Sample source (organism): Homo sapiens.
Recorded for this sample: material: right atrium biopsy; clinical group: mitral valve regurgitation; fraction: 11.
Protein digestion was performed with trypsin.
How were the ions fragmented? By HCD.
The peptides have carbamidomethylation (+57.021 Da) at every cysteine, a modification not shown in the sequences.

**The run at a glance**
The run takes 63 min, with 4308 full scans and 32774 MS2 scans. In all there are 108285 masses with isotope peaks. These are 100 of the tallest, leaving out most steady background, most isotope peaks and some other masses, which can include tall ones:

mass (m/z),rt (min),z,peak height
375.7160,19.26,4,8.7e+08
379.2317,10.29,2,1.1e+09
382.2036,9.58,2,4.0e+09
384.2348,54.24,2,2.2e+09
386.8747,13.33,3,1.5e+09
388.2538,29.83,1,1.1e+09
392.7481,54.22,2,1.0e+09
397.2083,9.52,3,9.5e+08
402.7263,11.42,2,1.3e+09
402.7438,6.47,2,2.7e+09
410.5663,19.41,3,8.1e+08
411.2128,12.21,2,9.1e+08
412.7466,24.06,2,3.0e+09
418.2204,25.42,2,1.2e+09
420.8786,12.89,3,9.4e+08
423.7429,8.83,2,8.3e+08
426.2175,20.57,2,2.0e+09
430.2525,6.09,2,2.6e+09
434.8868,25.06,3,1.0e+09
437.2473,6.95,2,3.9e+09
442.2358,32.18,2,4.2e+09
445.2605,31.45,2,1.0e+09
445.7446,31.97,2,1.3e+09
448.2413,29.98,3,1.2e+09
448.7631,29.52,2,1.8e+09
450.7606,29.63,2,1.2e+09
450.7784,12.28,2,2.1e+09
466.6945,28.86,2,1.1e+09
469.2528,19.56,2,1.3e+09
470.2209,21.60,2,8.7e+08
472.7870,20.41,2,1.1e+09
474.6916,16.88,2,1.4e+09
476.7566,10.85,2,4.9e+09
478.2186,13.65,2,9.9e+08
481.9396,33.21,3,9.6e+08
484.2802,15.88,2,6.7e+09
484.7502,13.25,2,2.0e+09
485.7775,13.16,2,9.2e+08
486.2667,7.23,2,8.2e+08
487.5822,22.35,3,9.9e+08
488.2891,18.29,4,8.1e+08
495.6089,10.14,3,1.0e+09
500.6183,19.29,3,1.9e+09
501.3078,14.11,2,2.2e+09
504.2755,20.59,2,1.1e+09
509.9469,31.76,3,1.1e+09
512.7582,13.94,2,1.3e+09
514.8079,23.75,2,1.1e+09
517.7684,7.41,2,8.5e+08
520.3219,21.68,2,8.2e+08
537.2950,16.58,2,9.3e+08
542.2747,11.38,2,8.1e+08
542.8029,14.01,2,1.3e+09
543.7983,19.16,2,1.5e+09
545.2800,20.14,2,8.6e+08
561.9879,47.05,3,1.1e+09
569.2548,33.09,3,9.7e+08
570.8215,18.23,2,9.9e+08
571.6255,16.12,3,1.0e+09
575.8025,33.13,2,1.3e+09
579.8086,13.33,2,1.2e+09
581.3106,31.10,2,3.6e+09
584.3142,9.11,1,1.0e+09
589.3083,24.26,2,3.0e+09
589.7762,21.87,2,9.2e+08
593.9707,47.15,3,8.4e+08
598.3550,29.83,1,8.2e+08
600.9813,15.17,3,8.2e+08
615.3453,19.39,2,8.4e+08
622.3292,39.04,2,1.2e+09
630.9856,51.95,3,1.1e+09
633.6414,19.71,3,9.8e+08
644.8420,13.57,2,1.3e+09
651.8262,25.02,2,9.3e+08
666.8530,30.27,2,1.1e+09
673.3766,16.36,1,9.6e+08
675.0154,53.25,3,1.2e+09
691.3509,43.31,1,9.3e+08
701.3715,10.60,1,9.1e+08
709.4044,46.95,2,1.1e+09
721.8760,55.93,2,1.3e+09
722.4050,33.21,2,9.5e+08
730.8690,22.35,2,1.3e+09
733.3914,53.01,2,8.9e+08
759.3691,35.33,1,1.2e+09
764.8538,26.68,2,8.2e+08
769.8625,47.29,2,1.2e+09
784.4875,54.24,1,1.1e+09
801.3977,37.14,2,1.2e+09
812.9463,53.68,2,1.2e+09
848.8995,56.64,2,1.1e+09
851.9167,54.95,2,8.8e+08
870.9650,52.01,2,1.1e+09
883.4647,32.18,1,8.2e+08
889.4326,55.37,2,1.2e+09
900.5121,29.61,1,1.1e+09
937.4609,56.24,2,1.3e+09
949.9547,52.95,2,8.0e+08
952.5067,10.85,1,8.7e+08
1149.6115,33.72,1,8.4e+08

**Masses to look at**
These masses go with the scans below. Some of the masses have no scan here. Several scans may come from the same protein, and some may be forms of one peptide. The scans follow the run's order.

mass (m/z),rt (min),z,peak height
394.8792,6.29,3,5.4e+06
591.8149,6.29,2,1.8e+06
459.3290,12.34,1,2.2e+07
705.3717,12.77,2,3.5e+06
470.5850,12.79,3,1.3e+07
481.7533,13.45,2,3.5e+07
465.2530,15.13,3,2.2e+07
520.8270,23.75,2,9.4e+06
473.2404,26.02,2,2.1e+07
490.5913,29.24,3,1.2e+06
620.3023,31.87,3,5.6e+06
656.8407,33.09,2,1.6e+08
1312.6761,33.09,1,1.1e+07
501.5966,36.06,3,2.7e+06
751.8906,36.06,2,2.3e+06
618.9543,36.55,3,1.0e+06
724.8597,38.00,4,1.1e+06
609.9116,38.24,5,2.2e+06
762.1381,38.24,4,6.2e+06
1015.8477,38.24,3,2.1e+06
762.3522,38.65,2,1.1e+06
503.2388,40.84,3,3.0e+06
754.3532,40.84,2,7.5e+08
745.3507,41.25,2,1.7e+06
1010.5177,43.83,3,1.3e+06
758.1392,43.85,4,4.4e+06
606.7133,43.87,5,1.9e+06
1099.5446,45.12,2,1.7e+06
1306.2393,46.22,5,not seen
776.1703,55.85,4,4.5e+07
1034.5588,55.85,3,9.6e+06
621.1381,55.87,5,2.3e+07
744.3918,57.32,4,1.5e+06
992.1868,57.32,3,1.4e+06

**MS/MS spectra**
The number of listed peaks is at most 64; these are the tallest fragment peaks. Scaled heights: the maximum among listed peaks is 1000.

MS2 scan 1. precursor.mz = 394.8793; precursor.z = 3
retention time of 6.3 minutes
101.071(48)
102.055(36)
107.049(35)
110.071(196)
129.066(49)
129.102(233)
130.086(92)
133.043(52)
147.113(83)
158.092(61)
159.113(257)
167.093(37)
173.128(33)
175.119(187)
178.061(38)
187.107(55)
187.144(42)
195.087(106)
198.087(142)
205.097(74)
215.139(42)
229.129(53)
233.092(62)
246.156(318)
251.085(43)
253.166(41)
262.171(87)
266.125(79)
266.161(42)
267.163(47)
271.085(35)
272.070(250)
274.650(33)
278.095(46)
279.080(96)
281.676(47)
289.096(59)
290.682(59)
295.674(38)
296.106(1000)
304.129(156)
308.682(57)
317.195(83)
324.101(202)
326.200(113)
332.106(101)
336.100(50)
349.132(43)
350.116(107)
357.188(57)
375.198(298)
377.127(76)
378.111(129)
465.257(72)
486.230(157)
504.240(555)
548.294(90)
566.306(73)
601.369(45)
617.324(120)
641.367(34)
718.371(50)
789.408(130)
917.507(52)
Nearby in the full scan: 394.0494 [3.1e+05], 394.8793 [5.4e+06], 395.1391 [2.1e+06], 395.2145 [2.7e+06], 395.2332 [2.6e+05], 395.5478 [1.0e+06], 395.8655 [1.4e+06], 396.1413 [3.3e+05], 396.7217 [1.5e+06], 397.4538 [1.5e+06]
Interpretation: AGHKATLEEAR
P(correct): 99%
Fragment ions: 101.071 -> a2, 102.055 -> immonium E, 110.071 -> immonium H, 129.066 -> b2, 158.092 -> y1-NH3, 175.119 -> y1, 229.129 -> y2-NH3, 246.156 -> y2, 266.125 -> b3, 274.650 -> b6-H2O 2+, 357.188 -> y3-H2O, 375.198 -> y3, 465.257 -> b5, 486.230 -> y4-H2O, 504.240 -> y4, 548.294 -> b6-H2O, 566.306 -> b6, 617.324 -> y5, 718.371 -> y6, 789.408 -> y7, 917.507 -> y8

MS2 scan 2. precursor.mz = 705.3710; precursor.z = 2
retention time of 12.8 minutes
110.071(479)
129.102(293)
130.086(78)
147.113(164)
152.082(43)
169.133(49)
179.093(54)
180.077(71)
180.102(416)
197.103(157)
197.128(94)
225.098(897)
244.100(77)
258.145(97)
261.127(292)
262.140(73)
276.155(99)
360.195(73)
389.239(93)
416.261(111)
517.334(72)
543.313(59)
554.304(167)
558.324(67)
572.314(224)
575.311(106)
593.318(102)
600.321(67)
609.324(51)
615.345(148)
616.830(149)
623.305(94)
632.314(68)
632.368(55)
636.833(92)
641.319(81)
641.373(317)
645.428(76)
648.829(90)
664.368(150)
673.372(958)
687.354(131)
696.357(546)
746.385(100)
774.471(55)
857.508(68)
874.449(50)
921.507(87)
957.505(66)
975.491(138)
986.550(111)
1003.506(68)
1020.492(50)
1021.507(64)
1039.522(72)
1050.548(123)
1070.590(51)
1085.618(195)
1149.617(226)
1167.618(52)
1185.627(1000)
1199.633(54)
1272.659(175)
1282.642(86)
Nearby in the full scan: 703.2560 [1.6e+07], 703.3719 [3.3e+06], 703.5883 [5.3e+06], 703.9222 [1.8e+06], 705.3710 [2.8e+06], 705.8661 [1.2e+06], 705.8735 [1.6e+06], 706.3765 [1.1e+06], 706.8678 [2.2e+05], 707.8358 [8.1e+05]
Interpretation: LM(ox)VEM(ox)EKKLEK
P(correct): 99%
Fragment ions: 129.102 -> y1-H2O, 130.086 -> y1-NH3, 147.113 -> y1, 197.128 -> b2-CH4SO, 258.145 -> y2-H2O, 261.127 -> b2, 276.155 -> y2, 360.195 -> b3, 389.239 -> y3, 517.334 -> y4, 543.313 -> y9-CH4SO 2+, 575.311 -> y9 2+, 616.830 -> y10-CH4SO 2+, 632.314 -> b10 2+, 645.428 -> y5, 648.829 -> y10 2+, 673.372 -> parent-CH4SO 2+, 774.471 -> y6, 857.508 -> y7-CH4SO, 921.507 -> y7, 957.505 -> b8-CH4SO, 986.550 -> y8-CH4SO, 1021.507 -> b8, 1050.548 -> y8, 1070.590 -> b9-CH4SO, 1085.618 -> y9-CH4SO, 1149.617 -> y9, 1199.633 -> b10-CH4SO

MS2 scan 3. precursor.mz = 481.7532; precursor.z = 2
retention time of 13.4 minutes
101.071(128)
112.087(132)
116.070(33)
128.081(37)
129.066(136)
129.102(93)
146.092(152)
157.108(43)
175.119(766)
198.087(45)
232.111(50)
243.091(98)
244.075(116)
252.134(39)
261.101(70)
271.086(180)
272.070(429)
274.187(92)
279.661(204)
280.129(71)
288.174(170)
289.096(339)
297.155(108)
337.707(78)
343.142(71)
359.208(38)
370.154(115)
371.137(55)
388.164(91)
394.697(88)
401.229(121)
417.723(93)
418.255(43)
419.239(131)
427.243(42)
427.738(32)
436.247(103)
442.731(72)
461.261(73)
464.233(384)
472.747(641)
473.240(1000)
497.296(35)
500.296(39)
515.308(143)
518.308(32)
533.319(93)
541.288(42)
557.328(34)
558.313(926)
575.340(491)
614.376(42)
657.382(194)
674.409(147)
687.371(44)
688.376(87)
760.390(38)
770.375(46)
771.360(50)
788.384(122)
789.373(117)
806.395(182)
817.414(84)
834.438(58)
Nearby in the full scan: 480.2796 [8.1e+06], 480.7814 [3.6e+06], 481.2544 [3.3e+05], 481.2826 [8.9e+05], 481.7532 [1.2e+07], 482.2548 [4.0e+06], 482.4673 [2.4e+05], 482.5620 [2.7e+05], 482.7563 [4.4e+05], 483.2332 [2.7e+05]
Interpretation: QCVPFRR
P(correct): 95%
Fragment ions: 101.071 -> a1, 112.087 -> immonium R-NH3, 157.108 -> y1-H2O, 175.119 -> y1, 261.101 -> a2, 271.086 -> b2-H2O, 272.070 -> b2-NH3, 279.661 -> y4-NH3 2+, 288.174 -> y4 2+, 289.096 -> b2, 337.707 -> y5 2+, 370.154 -> b3-H2O, 371.137 -> b3-NH3, 388.164 -> b3, 394.697 -> b6 2+, 401.229 -> int PFR, 417.723 -> y6 2+, 461.261 -> y3-NH3, 472.747 -> parent-H2O 2+, 473.240 -> parent-NH3 2+, 500.296 -> int VPFR, 557.328 -> y4-H2O, 558.313 -> y4-NH3, 575.340 -> y4, 657.382 -> y5-NH3, 674.409 -> y5, 760.390 -> a6, 770.375 -> b6-H2O, 771.360 -> b6-NH3, 788.384 -> b6, 817.414 -> y6-NH3, 834.438 -> y6

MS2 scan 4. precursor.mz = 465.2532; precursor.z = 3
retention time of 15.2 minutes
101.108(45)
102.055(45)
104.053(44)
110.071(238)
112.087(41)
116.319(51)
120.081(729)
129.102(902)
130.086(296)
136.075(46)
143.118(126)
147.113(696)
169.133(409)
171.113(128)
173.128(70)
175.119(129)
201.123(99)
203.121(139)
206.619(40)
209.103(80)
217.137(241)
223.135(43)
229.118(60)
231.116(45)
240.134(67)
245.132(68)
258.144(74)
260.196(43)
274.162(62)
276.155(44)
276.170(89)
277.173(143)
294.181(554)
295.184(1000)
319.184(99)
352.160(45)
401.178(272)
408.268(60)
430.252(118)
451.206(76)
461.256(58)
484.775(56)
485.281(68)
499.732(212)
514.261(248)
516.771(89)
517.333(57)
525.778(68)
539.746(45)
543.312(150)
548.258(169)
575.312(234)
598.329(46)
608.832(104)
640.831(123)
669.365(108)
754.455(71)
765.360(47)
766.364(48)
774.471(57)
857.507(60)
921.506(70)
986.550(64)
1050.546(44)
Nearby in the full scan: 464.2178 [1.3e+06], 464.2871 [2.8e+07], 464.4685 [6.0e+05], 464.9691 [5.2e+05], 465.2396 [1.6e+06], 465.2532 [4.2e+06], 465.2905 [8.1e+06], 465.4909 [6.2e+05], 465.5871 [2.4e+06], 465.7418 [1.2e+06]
Relative to scan 2, the neutral mass is about 15.99 Da lighter. Shared peaks include scan 2's y1, y2, y4, y6, y7, y8 and y9 2+. Shifted by that mass, divided by the ion's charge: that scan's b2 to 245.132, y10 2+ to 640.831.
Interpretation: LMVEM(ox)EKKLEK
P(correct): 99%
Fragment ions: 101.108 -> immonium K, 102.055 -> immonium E, 104.053 -> immonium M, 129.102 -> y1-H2O, 130.086 -> y1-NH3, 147.113 -> y1, 217.137 -> a2, 245.132 -> b2, 258.144 -> y2-H2O, 276.155 -> y2, 461.256 -> y7 2+, 516.771 -> y8-H2O 2+, 517.333 -> y4, 525.778 -> y8 2+, 543.312 -> y9-CH4SO 2+, 575.312 -> y9 2+, 608.832 -> y10-CH4SO 2+, 640.831 -> y10 2+, 774.471 -> y6, 857.507 -> y7-CH4SO, 921.506 -> y7, 986.550 -> y8-CH4SO, 1050.546 -> y8

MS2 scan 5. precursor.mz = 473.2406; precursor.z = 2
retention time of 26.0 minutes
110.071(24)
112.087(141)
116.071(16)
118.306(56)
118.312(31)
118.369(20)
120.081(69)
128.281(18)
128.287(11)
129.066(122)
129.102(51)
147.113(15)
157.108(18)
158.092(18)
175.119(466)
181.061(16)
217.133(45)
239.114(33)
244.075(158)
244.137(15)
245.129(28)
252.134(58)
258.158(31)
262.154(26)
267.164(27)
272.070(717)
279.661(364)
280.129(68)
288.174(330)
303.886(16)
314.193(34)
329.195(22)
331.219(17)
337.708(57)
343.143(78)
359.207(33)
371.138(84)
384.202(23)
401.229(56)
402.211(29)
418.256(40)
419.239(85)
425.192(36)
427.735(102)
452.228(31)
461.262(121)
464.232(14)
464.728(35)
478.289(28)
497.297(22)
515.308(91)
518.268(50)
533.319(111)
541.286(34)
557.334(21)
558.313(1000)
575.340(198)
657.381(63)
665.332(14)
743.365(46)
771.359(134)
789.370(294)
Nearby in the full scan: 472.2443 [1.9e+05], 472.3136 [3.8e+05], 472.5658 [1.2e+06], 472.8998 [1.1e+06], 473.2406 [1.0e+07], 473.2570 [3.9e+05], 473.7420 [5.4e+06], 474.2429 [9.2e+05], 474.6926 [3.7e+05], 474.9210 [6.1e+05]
Relative to scan 3, the neutral mass is about 17.03 Da lighter. The peaks in common include scan 3's y1, y4, y4 2+ and y5 2+. Shifted by that mass: scan 3's b2 to 272.070, b3 to 371.138, b6 to 771.359.
Interpretation: (pyro)-QCVPFRR
P(correct): 99%
Fragment ions: 112.087 -> immonium R-NH3, 120.081 -> immonium F, 157.108 -> y1-H2O, 158.092 -> y1-NH3, 175.119 -> y1, 217.133 -> int PF-CO, 244.075 -> a2, 245.129 -> int PF, 272.070 -> b2, 279.661 -> y4-NH3 2+, 288.174 -> y4 2+, 314.193 -> y2-NH3, 329.195 -> y5-NH3 2+, 331.219 -> y2, 337.708 -> y5 2+, 343.143 -> a3, 371.138 -> b3, 401.229 -> int PFR, 461.262 -> y3-NH3, 464.232 -> parent-H2O 2+, 464.728 -> parent-NH3 2+, 478.289 -> y3, 557.334 -> y4-H2O, 558.313 -> y4-NH3, 575.340 -> y4, 657.381 -> y5-NH3, 743.365 -> a6, 771.359 -> b6

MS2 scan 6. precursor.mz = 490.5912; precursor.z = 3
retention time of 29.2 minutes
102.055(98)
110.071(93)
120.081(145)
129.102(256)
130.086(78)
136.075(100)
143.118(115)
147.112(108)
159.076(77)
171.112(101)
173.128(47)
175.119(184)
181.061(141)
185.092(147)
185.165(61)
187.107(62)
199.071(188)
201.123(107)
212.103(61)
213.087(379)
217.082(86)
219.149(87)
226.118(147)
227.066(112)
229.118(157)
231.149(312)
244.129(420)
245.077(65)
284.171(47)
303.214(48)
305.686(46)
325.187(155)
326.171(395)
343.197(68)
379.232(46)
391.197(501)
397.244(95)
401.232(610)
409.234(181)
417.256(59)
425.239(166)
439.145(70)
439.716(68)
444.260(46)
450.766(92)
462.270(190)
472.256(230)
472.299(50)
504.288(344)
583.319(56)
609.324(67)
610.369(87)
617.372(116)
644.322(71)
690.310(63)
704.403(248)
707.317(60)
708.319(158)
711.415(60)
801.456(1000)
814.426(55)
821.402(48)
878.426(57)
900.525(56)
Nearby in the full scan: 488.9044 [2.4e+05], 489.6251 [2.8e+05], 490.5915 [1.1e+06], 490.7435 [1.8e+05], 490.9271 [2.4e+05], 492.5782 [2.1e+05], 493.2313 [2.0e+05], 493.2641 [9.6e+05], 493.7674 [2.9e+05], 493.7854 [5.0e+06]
Interpretation: EDPN(deam)LVPSISNKR
P(correct): 95%
Fragment ions: 102.055 -> a1, 175.119 -> y1, 217.082 -> a2, 227.066 -> b2-H2O, 245.077 -> b2, 303.214 -> y2, 326.171 -> int PN(deam)L, 397.244 -> int LVPS, 401.232 -> y7 2+, 409.234 -> y11 3+, 417.256 -> y3, 425.239 -> int PN(deam)LV, 439.145 -> b4-H2O, 450.766 -> y8 2+, 504.288 -> y4, 609.324 -> int PN(deam)LVPS, 617.372 -> y5, 704.403 -> y6, 801.456 -> y7, 900.525 -> y8

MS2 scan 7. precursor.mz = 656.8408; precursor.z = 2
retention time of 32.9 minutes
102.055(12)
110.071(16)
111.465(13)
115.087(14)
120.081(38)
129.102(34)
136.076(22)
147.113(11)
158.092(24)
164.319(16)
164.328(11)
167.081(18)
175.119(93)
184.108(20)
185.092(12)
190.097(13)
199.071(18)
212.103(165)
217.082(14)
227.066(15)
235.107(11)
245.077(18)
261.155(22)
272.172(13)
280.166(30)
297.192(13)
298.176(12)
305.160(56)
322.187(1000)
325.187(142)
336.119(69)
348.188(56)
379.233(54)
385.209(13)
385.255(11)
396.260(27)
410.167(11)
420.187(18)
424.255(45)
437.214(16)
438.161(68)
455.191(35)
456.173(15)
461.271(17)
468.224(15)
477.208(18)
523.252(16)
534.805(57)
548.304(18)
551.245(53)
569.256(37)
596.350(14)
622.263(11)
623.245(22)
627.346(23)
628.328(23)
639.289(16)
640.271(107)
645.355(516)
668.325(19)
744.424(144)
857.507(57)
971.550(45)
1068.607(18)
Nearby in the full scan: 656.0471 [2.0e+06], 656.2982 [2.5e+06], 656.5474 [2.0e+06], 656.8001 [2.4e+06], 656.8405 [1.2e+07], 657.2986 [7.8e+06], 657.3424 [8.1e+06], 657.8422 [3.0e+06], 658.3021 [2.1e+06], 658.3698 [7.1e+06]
Interpretation: EDPNLVPSISNK
P(correct): 99%
Fragment ions: 102.055 -> a1, 129.102 -> y1-H2O, 147.113 -> y1, 217.082 -> a2, 227.066 -> b2-H2O, 245.077 -> b2, 261.155 -> y2, 280.166 -> int PSI-H2O, 298.176 -> int PSI, 325.187 -> int PNL, 348.188 -> y3, 385.209 -> int PSIS, 424.255 -> int PNLV, 438.161 -> b4-H2O, 456.173 -> b4, 461.271 -> y4, 534.805 -> y10 2+, 548.304 -> y5, 551.245 -> b5-H2O, 569.256 -> b5, 627.346 -> y6-H2O, 628.328 -> y6-NH3, 645.355 -> y6, 668.325 -> b6, 744.424 -> y7, 857.507 -> y8, 971.550 -> y9, 1068.607 -> y10

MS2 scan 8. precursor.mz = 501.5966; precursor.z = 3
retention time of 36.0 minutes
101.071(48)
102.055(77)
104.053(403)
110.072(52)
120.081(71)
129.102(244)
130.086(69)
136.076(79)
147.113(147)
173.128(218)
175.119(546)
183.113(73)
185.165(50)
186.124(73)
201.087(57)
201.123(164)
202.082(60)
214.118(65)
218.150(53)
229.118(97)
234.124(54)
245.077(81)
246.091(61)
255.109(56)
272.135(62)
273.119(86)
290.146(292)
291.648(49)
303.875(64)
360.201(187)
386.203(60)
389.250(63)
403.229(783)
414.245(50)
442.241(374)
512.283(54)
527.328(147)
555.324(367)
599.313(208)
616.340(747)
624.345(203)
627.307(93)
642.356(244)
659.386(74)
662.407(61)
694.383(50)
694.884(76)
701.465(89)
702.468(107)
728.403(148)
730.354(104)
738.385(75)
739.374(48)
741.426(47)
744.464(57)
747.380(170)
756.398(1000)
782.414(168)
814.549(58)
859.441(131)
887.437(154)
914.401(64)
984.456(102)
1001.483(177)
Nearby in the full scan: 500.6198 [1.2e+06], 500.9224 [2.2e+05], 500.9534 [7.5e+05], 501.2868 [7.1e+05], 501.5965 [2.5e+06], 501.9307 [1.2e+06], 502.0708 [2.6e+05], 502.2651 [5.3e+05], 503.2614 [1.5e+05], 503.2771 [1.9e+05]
Interpretation: DRVALSNMNVIDR
P(correct): 99%
Fragment ions: 104.053 -> immonium M, 173.128 -> int LS-CO, 175.119 -> y1, 183.113 -> int LS-H2O, 186.124 -> int NV-CO, 201.123 -> int LS, 202.082 -> int SN, 214.118 -> int NV, 229.118 -> int ID, 246.091 -> int NM, 255.109 -> b2-NH3, 272.135 -> b2, 273.119 -> y2-NH3, 290.146 -> y2, 386.203 -> y3-NH3, 403.229 -> y3, 414.245 -> a4, 442.241 -> b4, 527.328 -> a5, 555.324 -> b5, 599.313 -> y5-NH3, 616.340 -> y5, 624.345 -> b6-H2O, 642.356 -> b6, 694.383 -> y12 2+, 694.884 -> y12 2+ M+1, 728.403 -> a7, 730.354 -> y6-NH3, 738.385 -> b7-H2O, 739.374 -> b7-NH3, 747.380 -> y6, 756.398 -> b7, 859.441 -> a8, 887.437 -> b8, 984.456 -> b9-NH3, 1001.483 -> b9

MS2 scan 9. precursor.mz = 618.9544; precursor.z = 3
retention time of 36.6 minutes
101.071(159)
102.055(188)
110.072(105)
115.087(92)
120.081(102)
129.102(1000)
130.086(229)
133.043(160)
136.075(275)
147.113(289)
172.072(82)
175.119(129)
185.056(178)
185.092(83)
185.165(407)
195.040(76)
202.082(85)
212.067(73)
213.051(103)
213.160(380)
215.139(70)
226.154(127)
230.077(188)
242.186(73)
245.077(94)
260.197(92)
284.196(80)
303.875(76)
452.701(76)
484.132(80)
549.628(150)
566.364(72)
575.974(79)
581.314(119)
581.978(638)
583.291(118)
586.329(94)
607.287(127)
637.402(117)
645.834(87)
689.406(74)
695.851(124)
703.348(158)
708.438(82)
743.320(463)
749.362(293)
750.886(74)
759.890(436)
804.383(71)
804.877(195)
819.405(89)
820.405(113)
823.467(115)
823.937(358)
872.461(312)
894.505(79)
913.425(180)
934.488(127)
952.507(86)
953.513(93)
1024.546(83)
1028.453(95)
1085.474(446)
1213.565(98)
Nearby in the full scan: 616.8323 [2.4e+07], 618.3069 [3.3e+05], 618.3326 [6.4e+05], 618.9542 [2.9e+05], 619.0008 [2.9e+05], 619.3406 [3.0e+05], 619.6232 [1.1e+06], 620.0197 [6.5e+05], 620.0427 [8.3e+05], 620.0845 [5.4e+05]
Interpretation: DNQGNLKGDGLCCYLK
P(correct): 99%
Fragment ions: 101.071 -> immonium Q, 129.102 -> y1-H2O, 130.086 -> y1-NH3, 133.043 -> immonium C(cam), 136.075 -> immonium Y, 147.113 -> y1, 202.082 -> a2, 212.067 -> b2-H2O, 213.051 -> b2-NH3, 230.077 -> b2, 242.186 -> y2-H2O, 260.197 -> y2, 484.132 -> int CCY, 583.291 -> y4, 607.287 -> y10 2+, 743.320 -> y5, 749.362 -> y13 2+, 804.383 -> y14-H2O 2+, 804.877 -> y14-NH3 2+, 913.425 -> y7, 1028.453 -> y8, 1085.474 -> y9, 1213.565 -> y10

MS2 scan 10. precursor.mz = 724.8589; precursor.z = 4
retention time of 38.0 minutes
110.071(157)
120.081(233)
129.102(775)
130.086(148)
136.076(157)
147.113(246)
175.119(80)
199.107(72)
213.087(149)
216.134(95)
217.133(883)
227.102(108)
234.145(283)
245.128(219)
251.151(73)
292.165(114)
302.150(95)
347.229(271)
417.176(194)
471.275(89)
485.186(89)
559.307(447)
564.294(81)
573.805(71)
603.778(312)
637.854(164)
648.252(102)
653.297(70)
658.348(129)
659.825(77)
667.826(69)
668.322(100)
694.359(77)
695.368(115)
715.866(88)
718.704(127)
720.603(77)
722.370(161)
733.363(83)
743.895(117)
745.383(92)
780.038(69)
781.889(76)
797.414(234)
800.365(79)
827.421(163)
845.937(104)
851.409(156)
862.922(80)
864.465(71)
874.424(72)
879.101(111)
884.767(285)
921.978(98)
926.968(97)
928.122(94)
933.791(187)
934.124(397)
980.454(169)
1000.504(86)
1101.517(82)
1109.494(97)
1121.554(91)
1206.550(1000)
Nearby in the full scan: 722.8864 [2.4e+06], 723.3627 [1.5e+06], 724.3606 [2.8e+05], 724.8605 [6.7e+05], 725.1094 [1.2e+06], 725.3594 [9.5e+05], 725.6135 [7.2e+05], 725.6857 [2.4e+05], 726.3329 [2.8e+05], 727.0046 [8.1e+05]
Interpretation: PFGN(deam)THNKFKLNYKPEEEYPDLSK
P(correct): 90%
Other possibilities: PFGNTHN(deam)KFKLNYKPEEEYPDLSK, probability 10%
Positional isomers that this scan does not fully resolve.
Fragment ions, taking the likeliest candidate: 110.071 -> immonium H, 120.081 -> immonium F, 129.102 -> y1-H2O, 130.086 -> y1-NH3, 136.076 -> immonium Y, 147.113 -> y1, 199.107 -> int PE-CO, 213.087 -> int PD, 216.134 -> y2-H2O, 217.133 -> a2, 227.102 -> int PE, 234.145 -> y2, 245.128 -> b2, 292.165 -> int YK, 302.150 -> b3, 347.229 -> y3, 417.176 -> b4, 485.186 -> int PEEE, 559.307 -> y5, 564.294 -> b14 3+, 603.778 -> y10 2+, 648.252 -> int PEEEY, 667.826 -> y11 2+, 668.322 -> y11 2+ M+1, 720.603 -> parent-NH3 4+, 722.370 -> y6, 780.038 -> b19 3+, 781.889 -> b13 2+, 827.421 -> y20 3+, 845.937 -> b14 2+, 851.409 -> y7, 862.922 -> y14 2+, 884.767 -> y22 3+, 926.968 -> y15 2+, 933.791 -> y23 3+, 934.124 -> y23 3+ M+1, 980.454 -> y8, 1000.504 -> y16 2+, 1109.494 -> y9, 1206.550 -> y10

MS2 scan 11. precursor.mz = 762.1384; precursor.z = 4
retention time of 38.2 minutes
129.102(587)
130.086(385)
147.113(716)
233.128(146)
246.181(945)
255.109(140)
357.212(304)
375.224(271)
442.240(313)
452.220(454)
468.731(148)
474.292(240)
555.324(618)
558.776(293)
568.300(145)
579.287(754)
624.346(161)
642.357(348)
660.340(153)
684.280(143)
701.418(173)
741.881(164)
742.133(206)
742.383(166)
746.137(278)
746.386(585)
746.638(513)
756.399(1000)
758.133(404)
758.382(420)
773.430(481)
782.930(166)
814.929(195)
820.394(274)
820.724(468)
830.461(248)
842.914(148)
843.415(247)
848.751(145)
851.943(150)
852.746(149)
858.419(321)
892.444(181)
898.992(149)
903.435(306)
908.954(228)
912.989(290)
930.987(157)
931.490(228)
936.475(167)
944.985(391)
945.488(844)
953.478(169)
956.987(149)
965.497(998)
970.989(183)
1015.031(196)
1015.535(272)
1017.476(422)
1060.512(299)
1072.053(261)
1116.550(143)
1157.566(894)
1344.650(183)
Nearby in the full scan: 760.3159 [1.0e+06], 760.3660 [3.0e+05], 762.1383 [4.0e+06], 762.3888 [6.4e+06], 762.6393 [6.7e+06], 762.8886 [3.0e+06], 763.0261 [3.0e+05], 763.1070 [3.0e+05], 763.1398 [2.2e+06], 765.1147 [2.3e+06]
Against scan 8, the neutral mass is about 1542.76 Da heavier. Shared peaks include that scan's b4, b5, b6 and b7.
Interpretation: DRVALSNM(ox)NVIDRKPYPDDENLVEVK
P(correct): 99%
Fragment ions: 129.102 -> y1-H2O, 130.086 -> y1-NH3, 147.113 -> y1, 246.181 -> y2, 255.109 -> b2-NH3, 357.212 -> y3-H2O, 375.224 -> y3, 442.240 -> b4, 452.220 -> b8 2+, 474.292 -> y4, 555.324 -> b5, 558.776 -> b10 2+, 579.287 -> y10 2+, 624.346 -> b6-H2O, 642.357 -> b6, 684.280 -> int PDDENL, 701.418 -> y6, 741.881 -> b13-H2O 2+, 742.383 -> b13-H2O 2+ M+1, 746.137 -> parent-CH4SO 4+, 746.386 -> parent-CH4SO 4+ M+1, 746.638 -> parent-CH4SO 4+ M+2, 756.399 -> b7, 814.929 -> b14 2+, 820.394 -> b21 3+, 820.724 -> b21 3+ M+1, 830.461 -> y7, 892.444 -> y23 3+, 903.435 -> b8, 908.954 -> y15 2+, 936.475 -> b16-NH3 2+, 944.985 -> b16 2+, 945.488 -> y8, 953.478 -> b9-CH4SO, 956.987 -> y16-NH3 2+, 965.497 -> y16 2+, 1015.031 -> y17 2+, 1015.535 -> y17 2+ M+1, 1017.476 -> b9, 1060.512 -> y9, 1072.053 -> y18 2+, 1116.550 -> b10, 1157.566 -> y10, 1344.650 -> b12

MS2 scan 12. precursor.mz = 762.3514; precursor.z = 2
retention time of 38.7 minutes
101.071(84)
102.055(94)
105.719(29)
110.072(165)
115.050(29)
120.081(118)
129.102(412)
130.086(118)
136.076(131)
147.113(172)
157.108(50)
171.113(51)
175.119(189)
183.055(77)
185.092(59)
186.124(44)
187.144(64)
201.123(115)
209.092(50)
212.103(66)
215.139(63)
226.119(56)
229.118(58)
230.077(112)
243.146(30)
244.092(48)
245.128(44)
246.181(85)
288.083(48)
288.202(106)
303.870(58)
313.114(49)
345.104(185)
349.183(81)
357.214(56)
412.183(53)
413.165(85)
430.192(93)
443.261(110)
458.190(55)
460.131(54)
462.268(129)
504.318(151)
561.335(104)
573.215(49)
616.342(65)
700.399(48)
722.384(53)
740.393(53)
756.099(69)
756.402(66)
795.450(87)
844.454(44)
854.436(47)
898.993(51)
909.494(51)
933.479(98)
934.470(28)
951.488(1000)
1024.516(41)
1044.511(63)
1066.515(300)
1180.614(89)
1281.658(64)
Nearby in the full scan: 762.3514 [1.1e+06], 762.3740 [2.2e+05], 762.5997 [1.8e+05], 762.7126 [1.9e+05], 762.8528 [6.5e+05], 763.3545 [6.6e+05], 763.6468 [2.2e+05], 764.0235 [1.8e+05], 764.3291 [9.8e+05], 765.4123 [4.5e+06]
Interpretation: no peptide assigned

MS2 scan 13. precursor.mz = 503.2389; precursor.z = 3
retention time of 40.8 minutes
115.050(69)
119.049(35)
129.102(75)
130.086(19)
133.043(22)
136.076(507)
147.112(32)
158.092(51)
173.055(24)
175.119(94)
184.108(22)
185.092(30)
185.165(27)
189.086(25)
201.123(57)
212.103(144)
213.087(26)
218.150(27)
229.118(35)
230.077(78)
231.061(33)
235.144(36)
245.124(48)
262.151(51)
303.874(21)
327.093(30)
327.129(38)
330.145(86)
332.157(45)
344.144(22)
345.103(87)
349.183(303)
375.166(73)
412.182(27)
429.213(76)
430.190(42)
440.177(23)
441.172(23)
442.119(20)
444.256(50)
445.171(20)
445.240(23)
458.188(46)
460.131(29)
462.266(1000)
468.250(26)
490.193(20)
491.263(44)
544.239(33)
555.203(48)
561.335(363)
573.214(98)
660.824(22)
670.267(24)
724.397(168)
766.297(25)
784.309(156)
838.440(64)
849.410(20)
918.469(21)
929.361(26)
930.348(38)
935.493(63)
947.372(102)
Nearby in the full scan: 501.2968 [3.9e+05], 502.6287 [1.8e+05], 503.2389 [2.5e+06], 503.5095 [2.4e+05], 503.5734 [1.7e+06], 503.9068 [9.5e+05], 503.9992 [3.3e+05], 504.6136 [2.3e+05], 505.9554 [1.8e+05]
Interpretation: GGDDLDPNYVLSSR
P(correct): 99%
Fragment ions: 115.050 -> b2, 136.076 -> immonium Y, 158.092 -> y1-NH3, 173.055 -> int GD, 175.119 -> y1, 184.108 -> int PN-CO, 185.092 -> int DP-CO, 201.123 -> int LS, 212.103 -> int PN, 213.087 -> int DP, 229.118 -> int DL, 230.077 -> b3, 231.061 -> int DD, 245.124 -> y2-NH3, 262.151 -> y2, 327.093 -> b4-H2O, 327.129 -> int DPN, 332.157 -> y3-NH3, 344.144 -> int DDL, 345.103 -> b4, 349.183 -> y3, 375.166 -> int PNY, 430.190 -> a5, 440.177 -> b5-H2O, 444.256 -> y4-H2O, 445.240 -> y4-NH3, 458.188 -> b5, 462.266 -> y4, 468.250 -> y8 2+, 490.193 -> int DPNY, 555.203 -> b6-H2O, 561.335 -> y5, 573.214 -> b6, 670.267 -> b7, 724.397 -> y6, 766.297 -> b8-H2O, 784.309 -> b8, 838.440 -> y7, 918.469 -> y8-NH3, 929.361 -> b9-H2O, 930.348 -> b9-NH3, 935.493 -> y8, 947.372 -> b9

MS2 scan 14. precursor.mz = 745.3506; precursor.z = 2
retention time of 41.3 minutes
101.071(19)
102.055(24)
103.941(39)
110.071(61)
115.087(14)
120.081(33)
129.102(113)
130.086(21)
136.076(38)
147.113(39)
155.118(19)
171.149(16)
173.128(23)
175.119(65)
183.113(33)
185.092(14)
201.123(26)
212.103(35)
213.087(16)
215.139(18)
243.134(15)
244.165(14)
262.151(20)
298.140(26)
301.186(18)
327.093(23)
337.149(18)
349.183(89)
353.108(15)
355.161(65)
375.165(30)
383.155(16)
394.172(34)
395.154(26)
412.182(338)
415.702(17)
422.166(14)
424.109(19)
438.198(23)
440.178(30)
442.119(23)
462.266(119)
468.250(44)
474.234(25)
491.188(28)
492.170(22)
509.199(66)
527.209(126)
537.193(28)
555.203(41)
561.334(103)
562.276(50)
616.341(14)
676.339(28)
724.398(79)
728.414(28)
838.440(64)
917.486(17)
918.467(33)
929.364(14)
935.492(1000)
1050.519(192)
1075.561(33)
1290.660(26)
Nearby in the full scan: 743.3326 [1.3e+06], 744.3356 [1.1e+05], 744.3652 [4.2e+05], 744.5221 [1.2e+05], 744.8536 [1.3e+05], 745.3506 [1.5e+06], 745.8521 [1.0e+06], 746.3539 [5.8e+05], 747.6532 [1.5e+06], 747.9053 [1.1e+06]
Interpretation: GGD(-h2o)DLDPNYVLSSR
P(correct): 45%
Other possibilities: GGDD(-h2o)LDPNYVLSSR, probability 45%; anything else, probability 10%
Positional isomers that this scan does not fully resolve.
Fragment ions, taking the likeliest candidate: 136.076 -> immonium Y, 173.128 -> int LS-CO, 175.119 -> y1, 183.113 -> int LS-H2O, 185.092 -> int DP-CO, 201.123 -> int LS, 212.103 -> int PN, 213.087 -> int DP, 262.151 -> y2, 327.093 -> b4, 349.183 -> y3, 375.165 -> int PNY, 383.155 -> int GD(-h2o)DL, 412.182 -> a5, 422.166 -> b5-H2O, 440.178 -> b5, 462.266 -> y4, 468.250 -> y8 2+, 474.234 -> int PNYV, 527.209 -> a6, 537.193 -> b6-H2O, 555.203 -> b6, 561.334 -> y5, 724.398 -> y6, 838.440 -> y7, 917.486 -> y8-H2O, 918.467 -> y8-NH3, 929.364 -> b9, 935.492 -> y8, 1050.519 -> y9

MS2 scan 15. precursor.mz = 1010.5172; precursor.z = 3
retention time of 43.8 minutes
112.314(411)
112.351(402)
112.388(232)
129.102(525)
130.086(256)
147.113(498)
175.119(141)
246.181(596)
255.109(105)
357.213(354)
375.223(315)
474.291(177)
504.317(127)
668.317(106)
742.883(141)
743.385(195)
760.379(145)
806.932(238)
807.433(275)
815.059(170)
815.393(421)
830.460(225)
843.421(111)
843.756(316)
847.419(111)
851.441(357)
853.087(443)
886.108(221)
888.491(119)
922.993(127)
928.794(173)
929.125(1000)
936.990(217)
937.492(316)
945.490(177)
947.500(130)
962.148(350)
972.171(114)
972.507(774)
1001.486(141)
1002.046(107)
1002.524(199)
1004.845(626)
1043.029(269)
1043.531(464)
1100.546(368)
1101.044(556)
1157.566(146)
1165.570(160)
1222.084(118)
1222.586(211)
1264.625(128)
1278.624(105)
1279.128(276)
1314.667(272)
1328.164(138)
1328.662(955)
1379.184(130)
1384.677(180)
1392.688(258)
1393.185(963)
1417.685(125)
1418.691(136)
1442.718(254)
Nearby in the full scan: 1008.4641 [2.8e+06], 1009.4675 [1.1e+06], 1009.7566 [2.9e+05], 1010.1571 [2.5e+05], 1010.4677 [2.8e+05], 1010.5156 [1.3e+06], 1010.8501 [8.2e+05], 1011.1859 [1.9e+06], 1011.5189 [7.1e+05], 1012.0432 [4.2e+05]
Against scan 11, this peptide measures about 15.99 Da lighter. The peaks in common include that scan's y1, y2, y3, y4, y7, y8 and y10. Shifted by that mass, divided by the ion's charge: that scan's b9 to 1001.486, b10 to 1100.546, b12 to 1328.662, b14 2+ to 806.932, b16 2+ to 936.990.
Interpretation: DRVALSNMNVIDRKPYPDDENLVEVK
P(correct): 99%
Fragment ions: 129.102 -> y1-H2O, 130.086 -> y1-NH3, 147.113 -> y1, 246.181 -> y2, 255.109 -> b2-NH3, 357.213 -> y3-H2O, 375.223 -> y3, 474.291 -> y4, 742.883 -> b13 2+, 743.385 -> b13 2+ M+1, 806.932 -> b14 2+, 807.433 -> b14 2+ M+1, 830.460 -> y7, 851.441 -> y14 2+, 936.990 -> b16 2+, 937.492 -> b16 2+ M+1, 945.490 -> y8, 972.171 -> y25 3+, 1001.486 -> b9, 1004.845 -> parent-NH3 3+, 1043.029 -> b18 2+, 1043.531 -> b18 2+ M+1, 1100.546 -> b10, 1157.566 -> y10, 1222.084 -> b21 2+, 1222.586 -> b21 2+ M+1, 1278.624 -> b22 2+, 1279.128 -> b22 2+ M+1, 1328.164 -> b23 2+, 1328.662 -> b12, 1392.688 -> b24 2+, 1417.685 -> y12, 1418.691 -> y12 M+1

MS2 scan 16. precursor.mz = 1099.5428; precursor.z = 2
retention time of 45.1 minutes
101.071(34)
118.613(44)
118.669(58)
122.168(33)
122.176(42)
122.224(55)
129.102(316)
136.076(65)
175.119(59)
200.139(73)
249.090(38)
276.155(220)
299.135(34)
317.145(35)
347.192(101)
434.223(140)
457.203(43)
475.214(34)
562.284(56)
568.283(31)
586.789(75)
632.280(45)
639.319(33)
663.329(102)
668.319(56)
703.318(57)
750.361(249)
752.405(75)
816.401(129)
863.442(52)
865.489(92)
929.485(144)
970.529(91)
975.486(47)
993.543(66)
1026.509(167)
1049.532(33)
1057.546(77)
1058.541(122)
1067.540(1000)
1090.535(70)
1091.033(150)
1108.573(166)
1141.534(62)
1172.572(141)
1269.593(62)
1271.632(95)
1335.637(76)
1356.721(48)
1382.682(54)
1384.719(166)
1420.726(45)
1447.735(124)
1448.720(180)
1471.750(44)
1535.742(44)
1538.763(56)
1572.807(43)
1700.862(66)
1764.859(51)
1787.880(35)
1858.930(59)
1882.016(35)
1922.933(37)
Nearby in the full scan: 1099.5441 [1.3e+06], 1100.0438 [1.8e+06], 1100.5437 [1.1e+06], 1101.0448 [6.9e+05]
Interpretation: RM(ox)EAQALLQDYISTQSAKE
P(correct): 99%
Fragment ions: 101.071 -> immonium Q, 136.076 -> immonium Y, 200.139 -> int AK, 276.155 -> y2, 299.135 -> int STQ-H2O, 317.145 -> int STQ, 347.192 -> y3, 434.223 -> y4, 562.284 -> y5, 568.283 -> b5-CH4SO, 586.789 -> b10 2+, 632.280 -> b5, 639.319 -> b6-CH4SO, 663.329 -> y6, 668.319 -> b11 2+, 703.318 -> b6, 750.361 -> y7, 752.405 -> b7-CH4SO, 816.401 -> b7, 863.442 -> y8, 865.489 -> b8-CH4SO, 929.485 -> b8, 993.543 -> b9-CH4SO, 1026.509 -> y9, 1057.546 -> b9, 1067.540 -> parent-CH4SO 2+, 1090.535 -> parent-H2O 2+, 1091.033 -> parent-NH3 2+, 1108.573 -> b10-CH4SO, 1141.534 -> y10, 1172.572 -> b10, 1269.593 -> y11, 1271.632 -> b11-CH4SO, 1335.637 -> b11, 1382.682 -> y12, 1384.719 -> b12-CH4SO, 1420.726 -> a12, 1448.720 -> b12, 1471.750 -> b13-CH4SO, 1535.742 -> b13, 1572.807 -> b14-CH4SO, 1700.862 -> b15-CH4SO, 1764.859 -> b15, 1787.880 -> b16-CH4SO, 1858.930 -> b17-CH4SO, 1922.933 -> b17

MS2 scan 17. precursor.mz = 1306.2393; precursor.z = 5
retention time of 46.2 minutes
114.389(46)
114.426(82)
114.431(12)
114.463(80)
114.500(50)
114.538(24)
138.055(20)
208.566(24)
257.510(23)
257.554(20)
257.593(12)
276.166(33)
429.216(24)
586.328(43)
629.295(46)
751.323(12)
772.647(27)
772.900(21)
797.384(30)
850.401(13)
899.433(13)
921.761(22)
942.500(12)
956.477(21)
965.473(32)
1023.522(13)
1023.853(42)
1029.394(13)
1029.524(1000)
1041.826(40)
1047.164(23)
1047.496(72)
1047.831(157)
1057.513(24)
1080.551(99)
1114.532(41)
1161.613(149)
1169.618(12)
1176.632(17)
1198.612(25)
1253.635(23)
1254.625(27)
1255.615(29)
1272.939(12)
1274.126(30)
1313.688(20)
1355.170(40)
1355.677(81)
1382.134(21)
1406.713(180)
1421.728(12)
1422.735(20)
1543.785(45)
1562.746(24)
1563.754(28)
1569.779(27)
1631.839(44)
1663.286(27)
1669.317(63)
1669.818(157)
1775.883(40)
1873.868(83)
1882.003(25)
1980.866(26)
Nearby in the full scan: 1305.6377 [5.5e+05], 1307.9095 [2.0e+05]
Interpretation: no reliable match

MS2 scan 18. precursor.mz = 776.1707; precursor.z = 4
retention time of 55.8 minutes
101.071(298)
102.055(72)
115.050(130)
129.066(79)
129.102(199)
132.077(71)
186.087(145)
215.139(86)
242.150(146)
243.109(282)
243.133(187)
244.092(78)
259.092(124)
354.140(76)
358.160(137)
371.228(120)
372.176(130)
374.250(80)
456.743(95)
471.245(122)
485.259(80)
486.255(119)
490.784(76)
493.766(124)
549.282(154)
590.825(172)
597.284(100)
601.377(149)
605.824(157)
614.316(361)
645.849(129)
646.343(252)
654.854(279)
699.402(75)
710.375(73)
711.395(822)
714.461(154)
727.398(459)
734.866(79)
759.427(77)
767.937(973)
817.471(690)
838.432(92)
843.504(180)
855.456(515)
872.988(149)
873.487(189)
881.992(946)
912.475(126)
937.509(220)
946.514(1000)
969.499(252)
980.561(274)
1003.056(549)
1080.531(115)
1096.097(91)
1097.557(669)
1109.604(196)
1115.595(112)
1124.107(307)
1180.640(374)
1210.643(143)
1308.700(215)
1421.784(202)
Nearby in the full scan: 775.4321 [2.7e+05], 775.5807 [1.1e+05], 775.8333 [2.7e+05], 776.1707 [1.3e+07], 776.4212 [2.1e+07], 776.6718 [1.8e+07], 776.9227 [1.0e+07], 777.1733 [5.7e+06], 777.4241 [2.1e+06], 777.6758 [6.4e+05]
Interpretation: KLEDQLQGGQLEEVILQAEHELNLARK
P(correct): 99%
Fragment ions: 101.071 -> immonium Q, 102.055 -> immonium E, 115.050 -> int GG, 129.102 -> y1-H2O, 186.087 -> int QG, 215.139 -> int LE-CO, 242.150 -> int QL, 243.109 -> int QGG, 243.133 -> int LE, 244.092 -> int DQ, 259.092 -> int EE, 358.160 -> int LED, 371.228 -> b3, 372.176 -> int LEE, 374.250 -> y3, 456.743 -> b8 2+, 471.245 -> int LEEV, 486.255 -> b4, 490.784 -> y8 2+, 549.282 -> b10 2+, 590.825 -> y10 2+, 597.284 -> b5-NH3, 601.377 -> y5, 605.824 -> b11 2+, 614.316 -> b5, 645.849 -> y11-H2O 2+, 646.343 -> y11-NH3 2+, 654.854 -> y11 2+, 699.402 -> a6, 710.375 -> b6-NH3, 711.395 -> y12 2+, 714.461 -> y6, 727.398 -> b6, 734.866 -> b13 2+, 759.427 -> y13-NH3 2+, 767.937 -> y13 2+, 817.471 -> y14 2+, 838.432 -> b7-NH3, 843.504 -> y7, 855.456 -> b7, 872.988 -> y15-H2O 2+, 873.487 -> y15-NH3 2+, 881.992 -> y15 2+, 912.475 -> b8, 937.509 -> y16-H2O 2+, 946.514 -> y16 2+, 969.499 -> b9, 980.561 -> y8, 1003.056 -> y17 2+, 1080.531 -> b10-NH3, 1097.557 -> b10, 1109.604 -> y9, 1115.595 -> y20-NH3 2+, 1124.107 -> y20 2+, 1180.640 -> y10, 1210.643 -> b11, 1308.700 -> y11, 1421.784 -> y12

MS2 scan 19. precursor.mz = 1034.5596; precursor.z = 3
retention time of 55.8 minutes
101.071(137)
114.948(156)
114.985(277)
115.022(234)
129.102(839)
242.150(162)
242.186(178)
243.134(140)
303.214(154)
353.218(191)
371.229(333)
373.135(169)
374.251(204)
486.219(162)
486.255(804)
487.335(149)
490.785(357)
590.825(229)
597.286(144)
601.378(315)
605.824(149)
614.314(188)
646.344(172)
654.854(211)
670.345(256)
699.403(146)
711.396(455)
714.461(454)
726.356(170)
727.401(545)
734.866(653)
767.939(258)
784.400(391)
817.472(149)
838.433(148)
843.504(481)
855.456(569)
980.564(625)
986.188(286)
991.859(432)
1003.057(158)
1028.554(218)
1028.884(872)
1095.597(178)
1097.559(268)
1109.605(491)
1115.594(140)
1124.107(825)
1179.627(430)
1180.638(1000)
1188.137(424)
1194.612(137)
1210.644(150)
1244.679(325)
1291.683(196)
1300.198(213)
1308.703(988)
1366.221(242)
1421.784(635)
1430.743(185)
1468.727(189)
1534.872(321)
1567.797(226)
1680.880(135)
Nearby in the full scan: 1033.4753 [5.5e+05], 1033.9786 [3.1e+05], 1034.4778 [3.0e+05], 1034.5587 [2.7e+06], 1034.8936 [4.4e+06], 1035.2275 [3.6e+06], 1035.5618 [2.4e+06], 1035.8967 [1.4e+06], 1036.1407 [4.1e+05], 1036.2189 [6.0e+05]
The same neutral mass as scan 18, at another charge and at about the same time. Shared peaks include that scan's y11, y11 2+, y12, y12 2+, y13 2+, y14 2+, y17 2+ and y20 2+.
Interpretation: KLEDQLQGGQLEEVILQAEHELNLARK
P(correct): 99%
Fragment ions: 101.071 -> immonium Q, 129.102 -> y1-H2O, 242.150 -> int QL, 242.186 -> b2, 243.134 -> int LE, 303.214 -> y2, 353.218 -> b3-H2O, 371.229 -> b3, 373.135 -> int EDQ, 374.251 -> y3, 486.219 -> int LEDQ, 486.255 -> b4, 487.335 -> y4, 490.785 -> y8 2+, 590.825 -> y10 2+, 597.286 -> b5-NH3, 601.378 -> y5, 605.824 -> b11 2+, 614.314 -> b5, 646.344 -> y11-NH3 2+, 654.854 -> y11 2+, 670.345 -> b12 2+, 699.403 -> a6, 711.396 -> y12 2+, 714.461 -> y6, 726.356 -> b13-NH3 2+, 727.401 -> b6, 734.866 -> b13 2+, 767.939 -> y13 2+, 784.400 -> b14 2+, 817.472 -> y14 2+, 838.433 -> b7-NH3, 843.504 -> y7, 855.456 -> b7, 980.564 -> y8, 991.859 -> y26 3+, 1003.057 -> y17 2+, 1028.554 -> parent-H2O 3+, 1028.884 -> parent-NH3 3+, 1095.597 -> y19 2+, 1097.559 -> b10, 1109.605 -> y9, 1115.594 -> y20-NH3 2+, 1124.107 -> y20 2+, 1179.627 -> y21-NH3 2+, 1180.638 -> y10, 1188.137 -> y21 2+, 1194.612 -> b21 2+, 1210.644 -> b11, 1244.679 -> y22 2+, 1291.683 -> y11-NH3, 1300.198 -> y23-NH3 2+, 1308.703 -> y11, 1366.221 -> y24 2+, 1421.784 -> y12, 1430.743 -> y25 2+, 1468.727 -> b13, 1534.872 -> y13, 1567.797 -> b14, 1680.880 -> b15

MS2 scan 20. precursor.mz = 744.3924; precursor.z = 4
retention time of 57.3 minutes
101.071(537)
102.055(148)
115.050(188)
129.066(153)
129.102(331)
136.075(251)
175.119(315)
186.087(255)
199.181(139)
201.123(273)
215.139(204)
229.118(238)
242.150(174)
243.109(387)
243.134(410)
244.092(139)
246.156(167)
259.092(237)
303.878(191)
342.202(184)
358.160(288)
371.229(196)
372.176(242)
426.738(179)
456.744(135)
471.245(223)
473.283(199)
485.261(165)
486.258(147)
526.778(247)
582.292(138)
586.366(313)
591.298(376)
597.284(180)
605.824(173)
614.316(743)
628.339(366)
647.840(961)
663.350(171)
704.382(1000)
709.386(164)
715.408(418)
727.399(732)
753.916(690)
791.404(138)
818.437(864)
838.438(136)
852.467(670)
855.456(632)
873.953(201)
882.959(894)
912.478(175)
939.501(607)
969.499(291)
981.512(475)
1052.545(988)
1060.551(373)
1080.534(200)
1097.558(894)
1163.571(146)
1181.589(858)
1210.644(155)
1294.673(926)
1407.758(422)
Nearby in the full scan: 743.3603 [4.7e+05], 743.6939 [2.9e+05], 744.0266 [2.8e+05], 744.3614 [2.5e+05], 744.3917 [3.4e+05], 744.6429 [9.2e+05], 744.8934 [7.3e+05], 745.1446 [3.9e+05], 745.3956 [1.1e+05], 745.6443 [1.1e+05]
Relative to scan 18, this peptide measures about 127.11 Da lighter. Recurring here: that scan's b6, b7, b8, b8 2+, b9, b10, b11 and b11 2+. Moved by the same mass, divided by the ion's charge: that scan's y11 to 1181.589 (y10 here), y11 2+ to 591.298 (y10 2+ here), y12 to 1294.673 (y11 here), y12 2+ to 647.840 (y11 2+ here), y13 2+ to 704.382 (y12 2+ here).
Interpretation: KLEDQLQGGQLEEVILQ(deam)AEHELNLAR
P(correct): 99%
Fragment ions: 101.071 -> immonium Q, 102.055 -> immonium E, 115.050 -> int GG, 175.119 -> y1, 186.087 -> int QG, 201.123 -> int EV-CO, 215.139 -> int LE-CO, 229.118 -> int EV, 242.150 -> int QL, 243.109 -> int QGG, 243.134 -> int LE, 244.092 -> int DQ, 246.156 -> y2, 259.092 -> int EE, 342.202 -> int EVI, 358.160 -> int LED, 371.229 -> b3, 372.176 -> int LEE, 426.738 -> y7 2+, 456.744 -> b8 2+, 471.245 -> int LEEV, 473.283 -> y4, 486.258 -> b4, 526.778 -> y9 2+, 582.292 -> y10-H2O 2+, 586.366 -> y5, 591.298 -> y10 2+, 597.284 -> b5-NH3, 605.824 -> b11 2+, 614.316 -> b5, 647.840 -> y11 2+, 704.382 -> y12 2+, 709.386 -> b6-H2O, 715.408 -> y6, 727.399 -> b6, 753.916 -> y13 2+, 818.437 -> y14 2+, 838.438 -> b7-NH3, 852.467 -> y7, 855.456 -> b7, 873.953 -> y15-H2O 2+, 882.959 -> y15 2+, 912.478 -> b8, 939.501 -> y16 2+, 969.499 -> b9, 981.512 -> y8, 1052.545 -> y9, 1060.551 -> y19 2+, 1080.534 -> b10-NH3, 1097.558 -> b10, 1163.571 -> y10-H2O, 1181.589 -> y10, 1210.644 -> b11, 1294.673 -> y11, 1407.758 -> y12

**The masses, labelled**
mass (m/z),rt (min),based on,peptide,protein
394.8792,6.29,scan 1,AGHKATLEEAR,NPEPPS
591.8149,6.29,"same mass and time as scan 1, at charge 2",AGHKATLEEAR,NPEPPS
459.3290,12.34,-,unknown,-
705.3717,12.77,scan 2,LM(ox)VEM(ox)EKKLEK,CKM
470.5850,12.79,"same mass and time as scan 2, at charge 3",LM(ox)VEM(ox)EKKLEK,CKM
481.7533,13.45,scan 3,QCVPFRR,RPL17
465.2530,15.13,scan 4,LMVEM(ox)EKKLEK,CKM
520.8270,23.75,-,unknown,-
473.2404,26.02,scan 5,(pyro)-QCVPFRR,RPL17
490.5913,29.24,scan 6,EDPN(deam)LVPSISNKR,COX5B
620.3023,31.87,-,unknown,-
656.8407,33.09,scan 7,EDPNLVPSISNK,COX5B
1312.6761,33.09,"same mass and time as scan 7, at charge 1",EDPNLVPSISNK,COX5B
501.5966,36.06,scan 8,DRVALSNMNVIDR,NPEPPS (or a close relative)
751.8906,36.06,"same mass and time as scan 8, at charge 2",DRVALSNMNVIDR,NPEPPS (or a close relative)
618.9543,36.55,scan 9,DNQGNLKGDGLCCYLK,HTATSF1
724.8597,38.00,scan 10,PFGN(deam)THNKFKLNYKPEEEYPDLSK (site uncertain),CKM
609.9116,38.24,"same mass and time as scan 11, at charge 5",DRVALSNM(ox)NVIDRKPYPDDENLVEVK,NPEPPS (or a close relative)
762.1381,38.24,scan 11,DRVALSNM(ox)NVIDRKPYPDDENLVEVK,NPEPPS (or a close relative)
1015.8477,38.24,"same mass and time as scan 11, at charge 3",DRVALSNM(ox)NVIDRKPYPDDENLVEVK,NPEPPS (or a close relative)
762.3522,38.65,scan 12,unknown,-
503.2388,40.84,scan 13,GGDDLDPNYVLSSR,CKM (or a close relative)
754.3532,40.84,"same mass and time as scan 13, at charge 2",GGDDLDPNYVLSSR,CKM (or a close relative)
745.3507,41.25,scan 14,GGD(-h2o)DLDPNYVLSSR (site uncertain),CKM (or a close relative)
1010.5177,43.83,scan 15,DRVALSNMNVIDRKPYPDDENLVEVK,NPEPPS (or a close relative)
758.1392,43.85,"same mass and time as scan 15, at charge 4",DRVALSNMNVIDRKPYPDDENLVEVK,NPEPPS (or a close relative)
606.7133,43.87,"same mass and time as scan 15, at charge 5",DRVALSNMNVIDRKPYPDDENLVEVK,NPEPPS (or a close relative)
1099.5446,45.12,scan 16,RM(ox)EAQALLQDYISTQSAKE,AARSD1
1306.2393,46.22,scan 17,unknown,-
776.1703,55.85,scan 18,KLEDQLQGGQLEEVILQAEHELNLARK,NDUFA5
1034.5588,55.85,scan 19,KLEDQLQGGQLEEVILQAEHELNLARK,NDUFA5
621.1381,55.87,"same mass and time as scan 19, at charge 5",KLEDQLQGGQLEEVILQAEHELNLARK,NDUFA5
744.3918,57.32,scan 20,KLEDQLQGGQLEEVILQ(deam)AEHELNLAR,NDUFA5
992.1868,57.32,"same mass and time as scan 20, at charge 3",KLEDQLQGGQLEEVILQ(deam)AEHELNLAR,NDUFA5

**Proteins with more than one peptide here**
- Scans 1, 8, 11 and 15: 3 peptides of Puromycin-sensitive aminopeptidase (NPEPPS, P55786). These scans cover residues 209-234 and 716-726 of its 919 residues. 2 of the peptides could also come from a close relative.
- Scans 2, 4, 10, 13 and 14: 3 peptides of Creatine kinase M-type (CKM, P06732). These scans cover residues 2-25, 117-130 and 359-369 of its 381 residues. 1 of the peptides could also come from a close relative.
- Scans 6 and 7: 2 peptides of Cytochrome c oxidase subunit 5B, mitochondrial (COX5B, P10606). These scans cover residues 75-87 of its 129 residues.
- Scans 18, 19 and 20: 2 peptides of NADH dehydrogenase [ubiquinone] 1 alpha subcomplex subunit 5 (NDUFA5, Q16718). These scans cover residues 67-93 of its 116 residues.